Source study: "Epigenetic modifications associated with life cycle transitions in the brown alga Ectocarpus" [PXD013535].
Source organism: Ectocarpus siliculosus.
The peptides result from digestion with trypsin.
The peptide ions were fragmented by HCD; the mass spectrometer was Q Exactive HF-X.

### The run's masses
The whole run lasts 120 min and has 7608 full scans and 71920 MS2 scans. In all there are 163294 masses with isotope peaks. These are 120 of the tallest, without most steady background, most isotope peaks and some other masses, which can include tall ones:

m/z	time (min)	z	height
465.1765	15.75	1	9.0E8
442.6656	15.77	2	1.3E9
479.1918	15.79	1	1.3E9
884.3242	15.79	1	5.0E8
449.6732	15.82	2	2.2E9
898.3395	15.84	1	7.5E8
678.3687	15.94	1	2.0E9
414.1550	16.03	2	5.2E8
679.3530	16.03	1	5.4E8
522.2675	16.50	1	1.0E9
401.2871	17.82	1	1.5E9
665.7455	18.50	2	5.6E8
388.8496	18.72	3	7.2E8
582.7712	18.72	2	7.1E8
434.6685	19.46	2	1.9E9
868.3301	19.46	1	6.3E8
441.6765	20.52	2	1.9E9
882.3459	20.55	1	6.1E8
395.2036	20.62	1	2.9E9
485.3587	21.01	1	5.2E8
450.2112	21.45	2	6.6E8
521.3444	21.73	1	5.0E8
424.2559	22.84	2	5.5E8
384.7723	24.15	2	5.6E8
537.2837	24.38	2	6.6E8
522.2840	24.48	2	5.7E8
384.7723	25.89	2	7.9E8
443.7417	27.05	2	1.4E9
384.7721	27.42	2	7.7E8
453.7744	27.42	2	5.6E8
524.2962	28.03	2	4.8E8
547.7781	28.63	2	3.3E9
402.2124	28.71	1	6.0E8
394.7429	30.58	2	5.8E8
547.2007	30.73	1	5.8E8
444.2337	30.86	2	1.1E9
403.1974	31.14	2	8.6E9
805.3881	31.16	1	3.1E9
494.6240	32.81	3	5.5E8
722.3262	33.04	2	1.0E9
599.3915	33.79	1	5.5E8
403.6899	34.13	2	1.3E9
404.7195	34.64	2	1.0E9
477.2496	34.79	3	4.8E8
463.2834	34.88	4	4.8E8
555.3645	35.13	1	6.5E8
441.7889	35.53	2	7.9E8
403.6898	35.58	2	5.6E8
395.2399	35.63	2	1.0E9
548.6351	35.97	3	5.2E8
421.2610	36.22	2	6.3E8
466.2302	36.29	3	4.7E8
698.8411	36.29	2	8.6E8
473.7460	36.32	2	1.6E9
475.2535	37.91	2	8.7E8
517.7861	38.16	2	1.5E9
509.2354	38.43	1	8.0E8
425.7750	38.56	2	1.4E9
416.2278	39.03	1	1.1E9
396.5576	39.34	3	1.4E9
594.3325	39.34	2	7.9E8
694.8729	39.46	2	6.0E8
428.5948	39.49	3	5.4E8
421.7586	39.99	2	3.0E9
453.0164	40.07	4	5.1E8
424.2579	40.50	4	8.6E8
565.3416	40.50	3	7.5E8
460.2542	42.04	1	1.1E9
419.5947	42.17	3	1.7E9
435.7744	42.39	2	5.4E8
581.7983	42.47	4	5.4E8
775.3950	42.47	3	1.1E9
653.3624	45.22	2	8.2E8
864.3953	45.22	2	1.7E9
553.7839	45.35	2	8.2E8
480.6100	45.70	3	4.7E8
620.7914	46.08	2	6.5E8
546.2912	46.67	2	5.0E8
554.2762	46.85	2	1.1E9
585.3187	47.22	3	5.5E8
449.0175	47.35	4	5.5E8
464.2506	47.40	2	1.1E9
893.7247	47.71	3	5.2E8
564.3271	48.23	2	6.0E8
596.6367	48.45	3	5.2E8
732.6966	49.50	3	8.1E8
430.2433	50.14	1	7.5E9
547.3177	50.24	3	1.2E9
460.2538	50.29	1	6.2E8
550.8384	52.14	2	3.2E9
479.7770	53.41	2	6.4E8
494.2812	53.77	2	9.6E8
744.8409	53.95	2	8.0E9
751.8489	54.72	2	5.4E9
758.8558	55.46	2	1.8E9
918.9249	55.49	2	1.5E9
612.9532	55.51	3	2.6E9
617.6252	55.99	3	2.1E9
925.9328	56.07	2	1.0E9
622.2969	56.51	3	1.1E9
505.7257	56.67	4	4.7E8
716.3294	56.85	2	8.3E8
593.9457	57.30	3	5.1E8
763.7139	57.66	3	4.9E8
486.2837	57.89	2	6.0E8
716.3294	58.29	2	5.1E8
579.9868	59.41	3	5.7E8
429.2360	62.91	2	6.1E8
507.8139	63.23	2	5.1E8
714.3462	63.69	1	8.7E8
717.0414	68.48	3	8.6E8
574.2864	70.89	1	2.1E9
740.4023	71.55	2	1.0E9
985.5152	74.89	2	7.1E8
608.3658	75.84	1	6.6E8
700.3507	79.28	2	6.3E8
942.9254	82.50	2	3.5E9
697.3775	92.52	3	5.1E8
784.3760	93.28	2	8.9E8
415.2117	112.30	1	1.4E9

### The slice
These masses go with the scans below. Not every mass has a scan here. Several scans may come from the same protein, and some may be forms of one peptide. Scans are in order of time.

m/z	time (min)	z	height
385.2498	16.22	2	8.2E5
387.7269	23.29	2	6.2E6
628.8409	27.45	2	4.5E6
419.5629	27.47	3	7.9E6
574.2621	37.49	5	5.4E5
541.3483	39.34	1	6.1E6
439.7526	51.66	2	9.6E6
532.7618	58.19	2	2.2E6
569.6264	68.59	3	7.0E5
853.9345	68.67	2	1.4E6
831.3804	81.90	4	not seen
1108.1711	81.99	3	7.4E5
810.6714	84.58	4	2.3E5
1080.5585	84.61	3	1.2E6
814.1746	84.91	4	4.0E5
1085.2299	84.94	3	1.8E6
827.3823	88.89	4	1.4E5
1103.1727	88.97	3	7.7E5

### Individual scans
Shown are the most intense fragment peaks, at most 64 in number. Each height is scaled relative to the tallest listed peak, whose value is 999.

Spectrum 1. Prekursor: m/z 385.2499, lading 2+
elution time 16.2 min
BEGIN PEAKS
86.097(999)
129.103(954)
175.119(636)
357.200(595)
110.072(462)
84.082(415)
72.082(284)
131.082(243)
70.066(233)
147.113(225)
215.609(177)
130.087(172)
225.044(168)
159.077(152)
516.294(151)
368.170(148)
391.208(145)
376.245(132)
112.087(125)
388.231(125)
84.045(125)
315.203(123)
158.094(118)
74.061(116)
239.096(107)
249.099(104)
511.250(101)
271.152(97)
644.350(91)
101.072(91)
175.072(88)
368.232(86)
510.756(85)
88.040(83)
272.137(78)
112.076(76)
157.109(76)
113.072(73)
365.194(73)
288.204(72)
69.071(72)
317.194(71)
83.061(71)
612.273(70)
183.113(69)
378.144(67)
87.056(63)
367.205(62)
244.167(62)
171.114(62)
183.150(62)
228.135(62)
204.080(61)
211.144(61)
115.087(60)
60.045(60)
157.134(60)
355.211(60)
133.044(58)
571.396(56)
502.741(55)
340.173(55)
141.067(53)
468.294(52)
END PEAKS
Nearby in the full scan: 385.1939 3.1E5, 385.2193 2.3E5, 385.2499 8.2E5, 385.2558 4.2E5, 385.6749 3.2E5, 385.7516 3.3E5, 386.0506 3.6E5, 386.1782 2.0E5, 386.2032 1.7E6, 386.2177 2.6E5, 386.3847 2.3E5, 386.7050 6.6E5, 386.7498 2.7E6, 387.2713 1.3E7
Annotation: nothing assigned
Proposed sequence: unidentified

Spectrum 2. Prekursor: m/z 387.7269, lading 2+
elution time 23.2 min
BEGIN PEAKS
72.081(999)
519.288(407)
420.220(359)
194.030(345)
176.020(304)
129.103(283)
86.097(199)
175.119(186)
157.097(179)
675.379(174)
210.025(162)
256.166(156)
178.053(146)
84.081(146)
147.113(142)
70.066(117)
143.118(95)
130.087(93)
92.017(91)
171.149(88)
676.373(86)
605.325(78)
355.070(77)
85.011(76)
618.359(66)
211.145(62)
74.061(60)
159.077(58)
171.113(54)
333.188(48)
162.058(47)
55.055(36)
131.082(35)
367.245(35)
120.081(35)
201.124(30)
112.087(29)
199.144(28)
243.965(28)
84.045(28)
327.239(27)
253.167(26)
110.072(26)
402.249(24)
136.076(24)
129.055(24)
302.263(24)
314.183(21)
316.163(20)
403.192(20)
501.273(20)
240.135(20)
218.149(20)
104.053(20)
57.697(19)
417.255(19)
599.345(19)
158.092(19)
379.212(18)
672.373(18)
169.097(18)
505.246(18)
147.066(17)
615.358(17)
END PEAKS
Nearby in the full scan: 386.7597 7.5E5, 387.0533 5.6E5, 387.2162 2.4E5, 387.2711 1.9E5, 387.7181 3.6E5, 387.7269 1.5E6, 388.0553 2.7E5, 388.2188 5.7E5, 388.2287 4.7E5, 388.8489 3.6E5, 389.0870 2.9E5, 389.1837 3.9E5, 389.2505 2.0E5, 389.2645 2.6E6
Annotation:
175.119	y1
333.188	y3
420.220	y4
519.288	y5
618.359	y6
675.379	y7
157.097	b2
256.166	b3
158.092	y1-NH3
316.163	y3-NH3
403.192	y4-NH3
501.273	y5-H2O
129.103	a2
379.212	precursor-NH3++
131.082	SA-CO internal
159.077	SA internal
171.149	VV-CO internal
199.144	VV internal
72.081	immonium V
112.087	immonium R-NH3
Proposed sequence: VGVVSSAR
Probability: 0.99
From: alkaline phosphatase (Esi_0002_0097, D7FQ12)

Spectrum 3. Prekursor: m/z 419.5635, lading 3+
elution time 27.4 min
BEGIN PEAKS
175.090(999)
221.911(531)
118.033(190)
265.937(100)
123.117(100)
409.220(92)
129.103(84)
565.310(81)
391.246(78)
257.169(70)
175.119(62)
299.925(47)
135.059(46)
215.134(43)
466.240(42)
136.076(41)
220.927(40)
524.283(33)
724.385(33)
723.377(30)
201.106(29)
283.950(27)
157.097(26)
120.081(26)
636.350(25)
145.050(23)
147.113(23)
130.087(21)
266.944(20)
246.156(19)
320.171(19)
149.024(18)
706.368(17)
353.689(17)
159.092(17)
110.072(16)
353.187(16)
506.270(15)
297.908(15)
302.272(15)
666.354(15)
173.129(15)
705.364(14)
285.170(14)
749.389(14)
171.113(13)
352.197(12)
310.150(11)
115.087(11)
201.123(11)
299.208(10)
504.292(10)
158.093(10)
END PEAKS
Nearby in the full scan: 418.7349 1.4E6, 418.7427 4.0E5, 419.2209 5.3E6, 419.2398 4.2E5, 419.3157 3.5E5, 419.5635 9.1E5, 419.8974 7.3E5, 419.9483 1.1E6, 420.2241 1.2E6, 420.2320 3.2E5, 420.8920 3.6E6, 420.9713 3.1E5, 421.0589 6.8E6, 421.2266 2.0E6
Annotation:
175.119	y1
246.156	y2
409.220	y3
565.310	y5
636.350	y6
352.197	b3
524.283	b5
749.389	b8
506.270	b10++
158.093	y1-NH3
110.072	immonium H
136.076	immonium Y
Proposed sequence: ITHATPAGVYAR
Probability: 0.90
From: alkaline phosphatase (Esi_0002_0097, D7FQ12)

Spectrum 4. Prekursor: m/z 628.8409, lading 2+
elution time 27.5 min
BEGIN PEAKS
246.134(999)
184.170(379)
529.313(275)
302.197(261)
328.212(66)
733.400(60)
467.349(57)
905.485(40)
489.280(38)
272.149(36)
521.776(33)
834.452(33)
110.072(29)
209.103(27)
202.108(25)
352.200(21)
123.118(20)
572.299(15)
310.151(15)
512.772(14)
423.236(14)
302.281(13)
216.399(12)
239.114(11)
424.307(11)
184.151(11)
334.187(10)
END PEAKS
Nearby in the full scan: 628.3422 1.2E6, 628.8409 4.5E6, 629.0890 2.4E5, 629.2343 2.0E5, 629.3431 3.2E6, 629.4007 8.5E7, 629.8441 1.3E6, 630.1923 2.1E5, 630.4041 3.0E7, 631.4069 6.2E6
Annotation:
733.400	y7
834.452	y8
905.485	y9
521.776	y10++
572.299	y11++
352.200	b3
423.236	b4
512.772	y10-H2O++
334.187	b3-H2O
110.072	immonium H
Proposed sequence: ITHATPAGVYAR
Probability: 0.90
From: alkaline phosphatase (Esi_0002_0097, D7FQ12)

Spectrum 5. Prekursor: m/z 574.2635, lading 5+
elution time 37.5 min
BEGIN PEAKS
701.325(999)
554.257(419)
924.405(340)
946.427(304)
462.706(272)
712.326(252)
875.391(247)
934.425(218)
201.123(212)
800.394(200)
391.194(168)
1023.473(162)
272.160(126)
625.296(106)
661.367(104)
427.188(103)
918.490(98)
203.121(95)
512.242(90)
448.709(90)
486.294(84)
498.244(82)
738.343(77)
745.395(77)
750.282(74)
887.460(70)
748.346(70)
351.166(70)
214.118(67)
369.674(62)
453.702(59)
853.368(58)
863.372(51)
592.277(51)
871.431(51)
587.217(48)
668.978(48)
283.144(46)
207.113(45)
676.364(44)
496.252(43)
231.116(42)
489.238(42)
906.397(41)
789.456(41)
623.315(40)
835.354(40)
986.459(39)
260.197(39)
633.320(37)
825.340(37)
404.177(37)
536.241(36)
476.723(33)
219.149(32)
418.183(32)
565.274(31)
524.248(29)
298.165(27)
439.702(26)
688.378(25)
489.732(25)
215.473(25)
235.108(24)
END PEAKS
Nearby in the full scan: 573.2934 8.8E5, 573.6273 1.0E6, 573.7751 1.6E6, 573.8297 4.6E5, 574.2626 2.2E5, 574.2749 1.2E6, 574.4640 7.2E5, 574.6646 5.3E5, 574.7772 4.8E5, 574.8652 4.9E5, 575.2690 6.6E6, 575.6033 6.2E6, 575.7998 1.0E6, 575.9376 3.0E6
Annotation:
701.325	y6
351.166	y6++
592.277	y16+++
625.296	y17+++
668.978	y18+++
587.217	b5
750.282	b6
863.372	b7
Proposed sequence: NHDGYYLMVEAGRVDHATHAGNM(+15.99)HR
Probability: 0.50
Other candidates: NHDGYYLM(+15.99)VEAGRVDHATHAGNMHR - 0.40
From: alkaline phosphatase (Esi_0002_0097, D7FQ12)
Another precursor seems to contribute: SLAYSETYGR/2 at m/z 573.77, with b2 201.123, b3 272.160, y4 496.252, y6 712.326, y7 875.391, y8 946.427

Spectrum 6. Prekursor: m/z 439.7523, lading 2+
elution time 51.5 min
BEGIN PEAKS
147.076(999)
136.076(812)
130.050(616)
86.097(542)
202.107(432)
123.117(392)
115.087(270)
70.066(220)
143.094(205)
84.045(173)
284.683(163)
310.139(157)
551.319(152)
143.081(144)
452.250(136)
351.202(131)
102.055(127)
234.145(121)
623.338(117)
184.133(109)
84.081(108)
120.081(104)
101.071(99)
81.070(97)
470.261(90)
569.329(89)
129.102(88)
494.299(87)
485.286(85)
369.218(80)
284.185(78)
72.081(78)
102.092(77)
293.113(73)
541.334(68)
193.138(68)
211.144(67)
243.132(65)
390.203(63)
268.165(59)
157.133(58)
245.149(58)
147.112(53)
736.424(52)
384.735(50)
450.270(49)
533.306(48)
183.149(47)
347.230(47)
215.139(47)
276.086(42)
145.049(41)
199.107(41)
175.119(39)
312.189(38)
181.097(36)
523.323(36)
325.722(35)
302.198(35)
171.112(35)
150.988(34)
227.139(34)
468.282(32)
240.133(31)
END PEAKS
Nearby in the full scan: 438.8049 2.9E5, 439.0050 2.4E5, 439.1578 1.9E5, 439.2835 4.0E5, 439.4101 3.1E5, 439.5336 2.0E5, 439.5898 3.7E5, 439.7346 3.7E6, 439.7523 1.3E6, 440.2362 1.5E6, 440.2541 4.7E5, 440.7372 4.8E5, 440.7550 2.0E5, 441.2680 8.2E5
Annotation:
147.112	y1
234.145	y2
347.230	y3
494.299	y4
623.338	y5
736.424	y6
143.081	b2
129.102	y1-H2O
115.087	a2
84.045	immonium E-H2O
84.081	immonium K-NH3
86.097	immonium L/I
102.055	immonium E
120.081	immonium F
Proposed sequence: AAIEFLSK
Probability: 0.99
From: alkaline phosphatase (Esi_0002_0097, D7FQ12)

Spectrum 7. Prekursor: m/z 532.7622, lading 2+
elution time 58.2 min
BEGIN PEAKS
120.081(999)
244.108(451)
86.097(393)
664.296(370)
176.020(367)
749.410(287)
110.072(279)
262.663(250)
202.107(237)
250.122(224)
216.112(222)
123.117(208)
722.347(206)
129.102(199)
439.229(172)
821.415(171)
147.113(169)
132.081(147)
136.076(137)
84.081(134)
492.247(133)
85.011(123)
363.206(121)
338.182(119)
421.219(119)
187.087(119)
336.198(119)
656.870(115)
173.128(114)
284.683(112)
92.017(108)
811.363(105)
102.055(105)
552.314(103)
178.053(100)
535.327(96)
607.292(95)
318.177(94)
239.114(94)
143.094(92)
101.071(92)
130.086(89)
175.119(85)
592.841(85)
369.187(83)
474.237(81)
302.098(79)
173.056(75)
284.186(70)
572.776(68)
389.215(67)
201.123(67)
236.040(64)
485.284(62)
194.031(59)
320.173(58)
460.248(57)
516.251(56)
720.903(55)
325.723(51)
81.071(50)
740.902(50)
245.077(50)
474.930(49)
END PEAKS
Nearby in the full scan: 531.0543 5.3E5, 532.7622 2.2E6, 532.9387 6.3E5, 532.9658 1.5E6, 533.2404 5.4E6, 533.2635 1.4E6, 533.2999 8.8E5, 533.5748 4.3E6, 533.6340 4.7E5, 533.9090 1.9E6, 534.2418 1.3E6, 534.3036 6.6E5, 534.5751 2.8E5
Annotation:
147.113	y1
318.177	y4
389.215	y5
460.248	y6
722.347	y8
821.415	y9
244.108	b2
129.102	y1-H2O
130.086	y1-NH3
216.112	a2
84.081	immonium K-NH3
120.081	immonium F
Proposed sequence: GWVDFAAGGGK
Probability: 0.99
From: alkaline phosphatase (Esi_0002_0097, D7FQ12)

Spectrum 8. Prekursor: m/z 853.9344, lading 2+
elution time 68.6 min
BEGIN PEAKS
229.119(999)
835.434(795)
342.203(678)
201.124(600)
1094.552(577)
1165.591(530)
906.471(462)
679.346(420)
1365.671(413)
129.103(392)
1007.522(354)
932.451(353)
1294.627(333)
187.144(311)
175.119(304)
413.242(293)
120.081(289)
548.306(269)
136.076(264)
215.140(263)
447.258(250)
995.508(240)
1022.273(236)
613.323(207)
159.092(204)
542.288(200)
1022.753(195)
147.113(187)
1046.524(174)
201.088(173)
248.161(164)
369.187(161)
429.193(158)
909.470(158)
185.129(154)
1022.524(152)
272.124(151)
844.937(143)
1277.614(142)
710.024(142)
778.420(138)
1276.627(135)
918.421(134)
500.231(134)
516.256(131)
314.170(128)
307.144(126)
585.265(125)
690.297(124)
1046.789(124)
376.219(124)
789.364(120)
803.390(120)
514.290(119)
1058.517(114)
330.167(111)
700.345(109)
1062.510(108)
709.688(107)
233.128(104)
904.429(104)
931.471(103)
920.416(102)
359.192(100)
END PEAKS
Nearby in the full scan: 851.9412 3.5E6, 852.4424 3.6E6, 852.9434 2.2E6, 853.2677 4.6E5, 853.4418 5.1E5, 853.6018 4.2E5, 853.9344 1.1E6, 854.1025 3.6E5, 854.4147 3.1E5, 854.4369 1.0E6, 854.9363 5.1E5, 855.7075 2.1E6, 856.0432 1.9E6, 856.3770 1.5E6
Annotation:
147.113	y1
248.161	y2
376.219	y3
447.258	y4
548.306	y5
679.346	y6
778.420	y7
835.434	y8
906.471	y9
1007.522	y10
1094.552	y11
1165.591	y12
1294.627	y13
1365.671	y14
229.119	b2
342.203	b3
413.242	b4
542.288	b5
613.323	b6
700.345	b7
129.103	y1-H2O
359.192	y3-NH3
1276.627	y13-H2O
1277.614	y13-NH3
201.124	a2
514.290	a5
844.937	precursor-H2O++
185.129	IA internal
201.088	AE internal
272.124	AEA internal
314.170	IAE internal
Proposed sequence: DLIAEASTAGVMTAQTK
Probability: 0.99
From: alkaline phosphatase (Esi_0002_0097, D7FQ12)

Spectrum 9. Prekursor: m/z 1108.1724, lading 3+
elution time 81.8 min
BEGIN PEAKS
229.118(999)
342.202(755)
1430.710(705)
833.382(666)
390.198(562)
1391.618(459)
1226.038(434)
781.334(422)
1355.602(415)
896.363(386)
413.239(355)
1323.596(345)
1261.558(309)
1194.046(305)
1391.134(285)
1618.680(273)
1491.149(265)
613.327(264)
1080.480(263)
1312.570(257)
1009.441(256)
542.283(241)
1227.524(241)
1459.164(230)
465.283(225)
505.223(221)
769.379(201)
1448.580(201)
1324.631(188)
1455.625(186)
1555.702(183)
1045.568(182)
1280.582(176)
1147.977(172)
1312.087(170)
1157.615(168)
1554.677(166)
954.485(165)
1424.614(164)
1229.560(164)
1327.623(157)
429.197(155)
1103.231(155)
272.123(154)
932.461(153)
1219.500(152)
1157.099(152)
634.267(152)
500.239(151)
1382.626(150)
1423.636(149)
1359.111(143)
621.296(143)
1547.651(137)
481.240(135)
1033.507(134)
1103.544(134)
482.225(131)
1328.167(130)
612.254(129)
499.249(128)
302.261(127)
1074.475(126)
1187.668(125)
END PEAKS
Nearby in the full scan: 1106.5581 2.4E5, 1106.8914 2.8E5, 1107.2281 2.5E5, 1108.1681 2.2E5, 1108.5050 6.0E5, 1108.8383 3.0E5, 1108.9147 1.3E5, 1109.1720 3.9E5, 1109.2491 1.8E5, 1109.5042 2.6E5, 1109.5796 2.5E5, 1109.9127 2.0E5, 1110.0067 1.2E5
Against scan 8, this peptide measures about 1615.64 Da heavier. Recurring here: scan 8's b2, b3, b4, b5 and b6.
Annotation:
390.198	y4
505.223	y5
634.267	y6
781.334	y7
896.363	y8
1009.441	y9
1080.480	y10
1227.524	y11
1618.680	y14
1074.475	y19++
1147.977	y20++
1226.038	y22++
1261.558	y23++
1312.087	y24++
1355.602	y25++
1391.134	y26++
1455.625	y27++
1491.149	y28++
229.118	b2
342.202	b3
413.239	b4
542.283	b5
613.327	b6
1194.046	y22-CH4SO++
1229.560	y23-CH4SO++
1323.596	y25-CH4SO++
1359.111	y26-CH4SO++
1382.626	y26-NH3++
1423.636	y27-CH4SO++
1459.164	y28-CH4SO++
272.123	AEA internal
Proposed sequence: DLIAEASTAGVM(+15.99)TAQTKDEFM(+15.99)ALDFEDGEGK
Probability: 0.99
From: alkaline phosphatase (Esi_0002_0097, D7FQ12)

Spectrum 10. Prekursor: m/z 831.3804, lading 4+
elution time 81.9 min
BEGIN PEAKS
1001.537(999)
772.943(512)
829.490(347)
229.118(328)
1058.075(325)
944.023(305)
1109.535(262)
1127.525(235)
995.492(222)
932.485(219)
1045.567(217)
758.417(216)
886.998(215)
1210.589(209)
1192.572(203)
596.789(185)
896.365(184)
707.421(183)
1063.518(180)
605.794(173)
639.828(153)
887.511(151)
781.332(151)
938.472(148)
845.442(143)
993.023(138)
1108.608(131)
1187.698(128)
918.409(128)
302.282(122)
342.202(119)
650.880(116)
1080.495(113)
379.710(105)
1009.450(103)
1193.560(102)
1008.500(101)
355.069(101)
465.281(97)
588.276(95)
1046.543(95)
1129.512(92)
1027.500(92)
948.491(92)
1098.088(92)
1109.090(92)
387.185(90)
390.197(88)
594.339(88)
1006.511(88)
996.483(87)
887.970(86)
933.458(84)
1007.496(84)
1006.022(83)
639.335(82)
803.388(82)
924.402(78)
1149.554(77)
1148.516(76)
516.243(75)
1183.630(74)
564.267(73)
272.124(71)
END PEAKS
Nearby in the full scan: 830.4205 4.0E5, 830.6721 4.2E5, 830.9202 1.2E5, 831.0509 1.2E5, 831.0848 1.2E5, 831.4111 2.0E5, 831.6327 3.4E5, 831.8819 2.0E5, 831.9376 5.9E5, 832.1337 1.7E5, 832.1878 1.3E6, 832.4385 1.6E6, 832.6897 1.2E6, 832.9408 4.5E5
The same neutral mass as scan 9, at another charge and at about the same time. Shared peaks include scan 9's b2, b3, y4, y7, y8, y9 and y10.
Annotation:
390.197	y4
781.332	y7
896.365	y8
1009.450	y9
1080.495	y10
924.402	y16++
229.118	b2
342.202	b3
1148.516	b22-H2O++
Proposed sequence: DLIAEASTAGVM(+15.99)TAQTKDEFM(+15.99)ALDFEDGEGK
Probability: 0.90
From: alkaline phosphatase (Esi_0002_0097, D7FQ12)

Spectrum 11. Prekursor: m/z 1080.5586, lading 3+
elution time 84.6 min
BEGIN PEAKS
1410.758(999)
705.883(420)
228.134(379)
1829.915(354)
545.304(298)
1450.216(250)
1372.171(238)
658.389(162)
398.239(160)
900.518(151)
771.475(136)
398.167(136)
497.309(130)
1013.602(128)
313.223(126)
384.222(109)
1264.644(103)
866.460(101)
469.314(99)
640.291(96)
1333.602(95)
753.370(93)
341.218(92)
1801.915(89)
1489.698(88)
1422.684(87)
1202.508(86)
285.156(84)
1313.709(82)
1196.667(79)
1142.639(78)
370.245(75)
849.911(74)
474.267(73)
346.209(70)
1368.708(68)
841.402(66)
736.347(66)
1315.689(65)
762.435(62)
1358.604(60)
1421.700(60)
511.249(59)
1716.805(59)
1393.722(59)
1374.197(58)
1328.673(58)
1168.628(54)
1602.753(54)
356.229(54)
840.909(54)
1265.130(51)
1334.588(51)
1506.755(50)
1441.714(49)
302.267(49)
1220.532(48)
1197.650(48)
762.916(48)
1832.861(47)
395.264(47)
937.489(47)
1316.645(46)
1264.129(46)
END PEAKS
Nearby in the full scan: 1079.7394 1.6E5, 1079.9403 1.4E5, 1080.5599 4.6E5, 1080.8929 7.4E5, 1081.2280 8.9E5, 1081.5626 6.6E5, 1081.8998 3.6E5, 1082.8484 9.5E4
Annotation:
346.209	y3
474.267	y4
545.304	y5
658.389	y6
771.475	y7
900.518	y8
1013.602	y9
1142.639	y10
1313.709	y12
1410.758	y13
705.883	y13++
762.435	y14++
1264.129	y23++
1328.673	y24++
1372.171	y25++
1421.700	y26++
1450.216	y27++
1506.755	y28++
228.134	b3
341.218	b4
398.239	b5
497.309	b6
1196.667	b12
1368.708	b14
1716.805	b17
1829.915	b18
1393.722	y13-NH3
1441.714	y27-NH3++
849.911	b17-H2O++
313.223	a4
370.245	a5
469.314	a6
1801.915	a18
398.167	PGNE internal
511.249	PGNEL internal
640.291	PGNELE internal
Proposed sequence: AGVIGVSEDVIRGDC(+57.02)STLPGNELELIAQQAK
Probability: 0.99
From: alkaline phosphatase (Esi_0002_0097, D7FQ12)

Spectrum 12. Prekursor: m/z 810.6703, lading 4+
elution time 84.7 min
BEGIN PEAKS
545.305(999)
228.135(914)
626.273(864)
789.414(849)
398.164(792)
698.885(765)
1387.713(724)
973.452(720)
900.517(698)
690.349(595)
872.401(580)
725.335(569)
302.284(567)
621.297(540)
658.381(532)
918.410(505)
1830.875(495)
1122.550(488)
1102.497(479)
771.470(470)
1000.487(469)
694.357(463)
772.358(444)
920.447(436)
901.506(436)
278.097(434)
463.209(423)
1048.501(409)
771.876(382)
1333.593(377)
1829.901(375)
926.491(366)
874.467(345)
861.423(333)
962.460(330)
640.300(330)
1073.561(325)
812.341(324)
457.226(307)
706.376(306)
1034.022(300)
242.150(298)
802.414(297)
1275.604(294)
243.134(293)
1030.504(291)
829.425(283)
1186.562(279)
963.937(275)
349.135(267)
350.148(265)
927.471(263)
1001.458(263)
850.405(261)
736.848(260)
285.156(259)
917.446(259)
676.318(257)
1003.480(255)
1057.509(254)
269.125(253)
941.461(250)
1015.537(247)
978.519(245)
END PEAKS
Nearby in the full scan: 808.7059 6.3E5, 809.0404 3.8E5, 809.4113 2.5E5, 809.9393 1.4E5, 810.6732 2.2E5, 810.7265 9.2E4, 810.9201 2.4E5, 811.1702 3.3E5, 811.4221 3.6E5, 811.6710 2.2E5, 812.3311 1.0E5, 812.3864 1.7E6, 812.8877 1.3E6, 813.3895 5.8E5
Same neutral mass as scan 11, in a different charge state and at about the same time. Shared peaks include scan 11's b3, b18, y5, y6, y7 and y8.
Annotation:
545.305	y5
658.381	y6
771.470	y7
900.517	y8
228.135	b3
927.471	b10
1829.901	b18
850.405	b17-NH3++
Proposed sequence: AGVIGVSEDVIRGDC(+57.02)STLPGNELELIAQQAK
Probability: 0.60
From: alkaline phosphatase (Esi_0002_0097, D7FQ12), if the peptide is right

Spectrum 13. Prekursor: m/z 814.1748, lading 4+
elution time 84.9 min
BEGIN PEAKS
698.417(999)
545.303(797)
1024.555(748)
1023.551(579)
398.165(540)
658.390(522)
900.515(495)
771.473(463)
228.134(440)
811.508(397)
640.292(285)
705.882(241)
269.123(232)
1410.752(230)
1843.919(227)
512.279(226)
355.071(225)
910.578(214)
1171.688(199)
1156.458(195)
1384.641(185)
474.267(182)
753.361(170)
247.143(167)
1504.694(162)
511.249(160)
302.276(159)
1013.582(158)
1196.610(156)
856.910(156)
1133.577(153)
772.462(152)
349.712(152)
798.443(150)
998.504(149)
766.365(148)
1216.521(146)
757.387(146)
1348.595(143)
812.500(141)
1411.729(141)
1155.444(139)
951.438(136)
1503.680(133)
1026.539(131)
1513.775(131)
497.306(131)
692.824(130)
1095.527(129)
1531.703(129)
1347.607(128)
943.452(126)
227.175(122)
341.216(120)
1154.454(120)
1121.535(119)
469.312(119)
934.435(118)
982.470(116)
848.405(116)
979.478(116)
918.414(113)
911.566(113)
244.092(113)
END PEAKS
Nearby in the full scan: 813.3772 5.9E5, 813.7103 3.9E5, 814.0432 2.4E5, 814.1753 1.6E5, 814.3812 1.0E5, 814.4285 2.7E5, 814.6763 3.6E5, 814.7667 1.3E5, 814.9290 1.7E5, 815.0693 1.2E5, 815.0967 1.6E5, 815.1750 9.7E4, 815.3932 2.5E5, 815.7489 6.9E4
Against scan 11, this peptide measures about 14.02 Da heavier. The peaks in common include scan 11's b6, y4, y5, y6, y7, y8, y13 and y13++. Moved by the same mass, divided by the ion's charge: that scan's b18 to 1843.919, y28++ to 1513.775.
Annotation:
474.267	y4
545.303	y5
658.390	y6
771.473	y7
900.515	y8
1410.752	y13
705.882	y13++
1513.775	y28++
757.387	y28++++
228.134	b3
341.216	b4
497.306	b6
1843.919	b18
856.910	b17-H2O++
469.312	a6
269.123	PGN internal
398.165	PGNE internal
511.249	PGNEL internal
640.292	PGNELE internal
Proposed sequence: AGVIGVSEDVIR(+14.02)GDC(+57.02)STLPGNELELIAQQAK
Probability: 0.90
From: alkaline phosphatase (Esi_0002_0097, D7FQ12)

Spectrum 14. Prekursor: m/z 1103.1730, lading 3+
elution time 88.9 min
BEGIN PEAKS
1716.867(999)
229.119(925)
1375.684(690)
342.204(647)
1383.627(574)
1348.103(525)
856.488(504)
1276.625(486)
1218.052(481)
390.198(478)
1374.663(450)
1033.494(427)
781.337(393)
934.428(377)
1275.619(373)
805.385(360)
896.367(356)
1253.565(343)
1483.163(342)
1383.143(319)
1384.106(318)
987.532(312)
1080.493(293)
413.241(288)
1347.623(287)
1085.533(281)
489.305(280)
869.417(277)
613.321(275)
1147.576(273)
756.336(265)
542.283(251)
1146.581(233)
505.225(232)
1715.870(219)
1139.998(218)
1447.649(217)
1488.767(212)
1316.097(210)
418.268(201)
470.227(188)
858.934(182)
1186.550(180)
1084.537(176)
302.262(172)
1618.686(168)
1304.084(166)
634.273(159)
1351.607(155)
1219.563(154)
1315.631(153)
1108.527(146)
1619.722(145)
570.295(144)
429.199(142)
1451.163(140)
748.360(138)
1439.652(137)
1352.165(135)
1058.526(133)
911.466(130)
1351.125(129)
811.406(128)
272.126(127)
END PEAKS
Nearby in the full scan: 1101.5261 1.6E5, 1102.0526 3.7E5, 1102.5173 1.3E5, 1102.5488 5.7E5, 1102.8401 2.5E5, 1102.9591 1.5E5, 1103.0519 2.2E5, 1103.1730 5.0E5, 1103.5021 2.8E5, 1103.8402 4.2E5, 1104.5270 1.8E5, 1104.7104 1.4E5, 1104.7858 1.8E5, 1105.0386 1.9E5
Annotation:
390.198	y4
505.225	y5
634.273	y6
781.337	y7
896.367	y8
1080.493	y10
1618.686	y14
1139.998	y20++
1218.052	y22++
1253.565	y23++
1304.084	y24++
1347.623	y25++
1383.143	y26++
1447.649	y27++
1483.163	y28++
229.119	b2
342.204	b3
413.241	b4
542.283	b5
613.321	b6
1351.125	y26-CH4SO++
1451.163	y28-CH4SO++
272.126	AEA internal
Proposed sequence: DLIAEASTAGVMTAQTKDEFM(+15.99)ALDFEDGEGK with an M+1 precursor
Probability: 0.85
Other candidates: DLIAEASTAGVM(+15.99)TAQTKDEFMALDFEDGEGK with an M+1 precursor - 0.15
From: alkaline phosphatase (Esi_0002_0097, D7FQ12)

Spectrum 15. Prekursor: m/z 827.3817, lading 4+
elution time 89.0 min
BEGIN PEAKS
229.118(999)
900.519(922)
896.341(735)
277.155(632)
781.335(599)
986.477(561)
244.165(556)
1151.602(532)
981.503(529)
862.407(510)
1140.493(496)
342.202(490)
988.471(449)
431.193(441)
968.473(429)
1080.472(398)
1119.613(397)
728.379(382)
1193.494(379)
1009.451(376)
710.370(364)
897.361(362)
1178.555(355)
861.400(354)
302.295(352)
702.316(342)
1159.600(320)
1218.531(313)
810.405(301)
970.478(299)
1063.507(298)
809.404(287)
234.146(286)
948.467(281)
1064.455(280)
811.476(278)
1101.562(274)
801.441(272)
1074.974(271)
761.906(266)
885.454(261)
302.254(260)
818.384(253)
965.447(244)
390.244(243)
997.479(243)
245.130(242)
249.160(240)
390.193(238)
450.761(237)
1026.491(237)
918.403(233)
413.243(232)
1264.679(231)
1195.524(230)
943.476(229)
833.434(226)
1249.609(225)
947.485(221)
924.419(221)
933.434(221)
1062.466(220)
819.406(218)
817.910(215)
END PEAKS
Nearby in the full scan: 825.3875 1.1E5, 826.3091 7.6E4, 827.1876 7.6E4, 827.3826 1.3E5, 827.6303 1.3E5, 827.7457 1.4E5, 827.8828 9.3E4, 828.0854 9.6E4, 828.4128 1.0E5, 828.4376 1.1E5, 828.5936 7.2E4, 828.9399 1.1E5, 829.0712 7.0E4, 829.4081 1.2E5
Relative to scan 10, the neutral mass is about 15.99 Da lighter. Recurring here: that scan's b2, b3, y4, y7, y9, y10 and y16++.
Annotation:
390.193	y4
781.335	y7
1009.451	y9
1080.472	y10
924.419	y16++
965.447	y27+++
229.118	b2
342.202	b3
413.243	b4
1062.466	y10-H2O
Proposed sequence: DLIAEASTAGVMTAQTKDEFM(+15.99)ALDFEDGEGK
Probability: 0.55
Other candidates: DLIAEASTAGVM(+15.99)TAQTKDEFMALDFEDGEGK - 0.35
From: alkaline phosphatase (Esi_0002_0097, D7FQ12)

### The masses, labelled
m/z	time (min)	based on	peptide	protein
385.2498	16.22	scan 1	unknown	-
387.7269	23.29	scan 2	VGVVSSAR	alkaline phosphatase (D7FQ12)
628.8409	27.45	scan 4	ITHATPAGVYAR	alkaline phosphatase (D7FQ12)
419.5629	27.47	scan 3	ITHATPAGVYAR	alkaline phosphatase (D7FQ12)
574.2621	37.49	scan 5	NHDGYYLMVEAGRVDHATHAGNM(+15.99)HR (site uncertain)	alkaline phosphatase (D7FQ12)
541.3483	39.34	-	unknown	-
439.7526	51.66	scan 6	AAIEFLSK	alkaline phosphatase (D7FQ12)
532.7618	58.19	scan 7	GWVDFAAGGGK	alkaline phosphatase (D7FQ12)
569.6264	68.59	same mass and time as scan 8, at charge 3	DLIAEASTAGVMTAQTK	alkaline phosphatase (D7FQ12)
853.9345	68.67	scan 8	DLIAEASTAGVMTAQTK	alkaline phosphatase (D7FQ12)
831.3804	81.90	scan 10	DLIAEASTAGVM(+15.99)TAQTKDEFM(+15.99)ALDFEDGEGK	alkaline phosphatase (D7FQ12)
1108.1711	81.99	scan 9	DLIAEASTAGVM(+15.99)TAQTKDEFM(+15.99)ALDFEDGEGK	alkaline phosphatase (D7FQ12)
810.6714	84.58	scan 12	AGVIGVSEDVIRGDC(+57.02)STLPGNELELIAQQAK (uncertain)	alkaline phosphatase (D7FQ12), if the peptide is right
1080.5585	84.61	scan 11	AGVIGVSEDVIRGDC(+57.02)STLPGNELELIAQQAK	alkaline phosphatase (D7FQ12)
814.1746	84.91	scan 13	AGVIGVSEDVIR(+14.02)GDC(+57.02)STLPGNELELIAQQAK	alkaline phosphatase (D7FQ12)
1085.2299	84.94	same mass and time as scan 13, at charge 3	AGVIGVSEDVIR(+14.02)GDC(+57.02)STLPGNELELIAQQAK	alkaline phosphatase (D7FQ12)
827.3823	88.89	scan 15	DLIAEASTAGVMTAQTKDEFM(+15.99)ALDFEDGEGK (site uncertain)	alkaline phosphatase (D7FQ12)
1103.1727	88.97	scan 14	DLIAEASTAGVMTAQTKDEFM(+15.99)ALDFEDGEGK with an M+1 precursor (site uncertain)	alkaline phosphatase (D7FQ12)

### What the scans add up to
- Scans 2, 3, 4, 5, 6, 7, 8, 9, 10, 11, 13, 14 and 15: 8 peptides of alkaline phosphatase (Esi_0002_0097, D7FQ12). These scans cover residues 120-150, 156-175, 208-218, 241-271 and 305-337 of its 511 residues. Scan 12 may belong here too.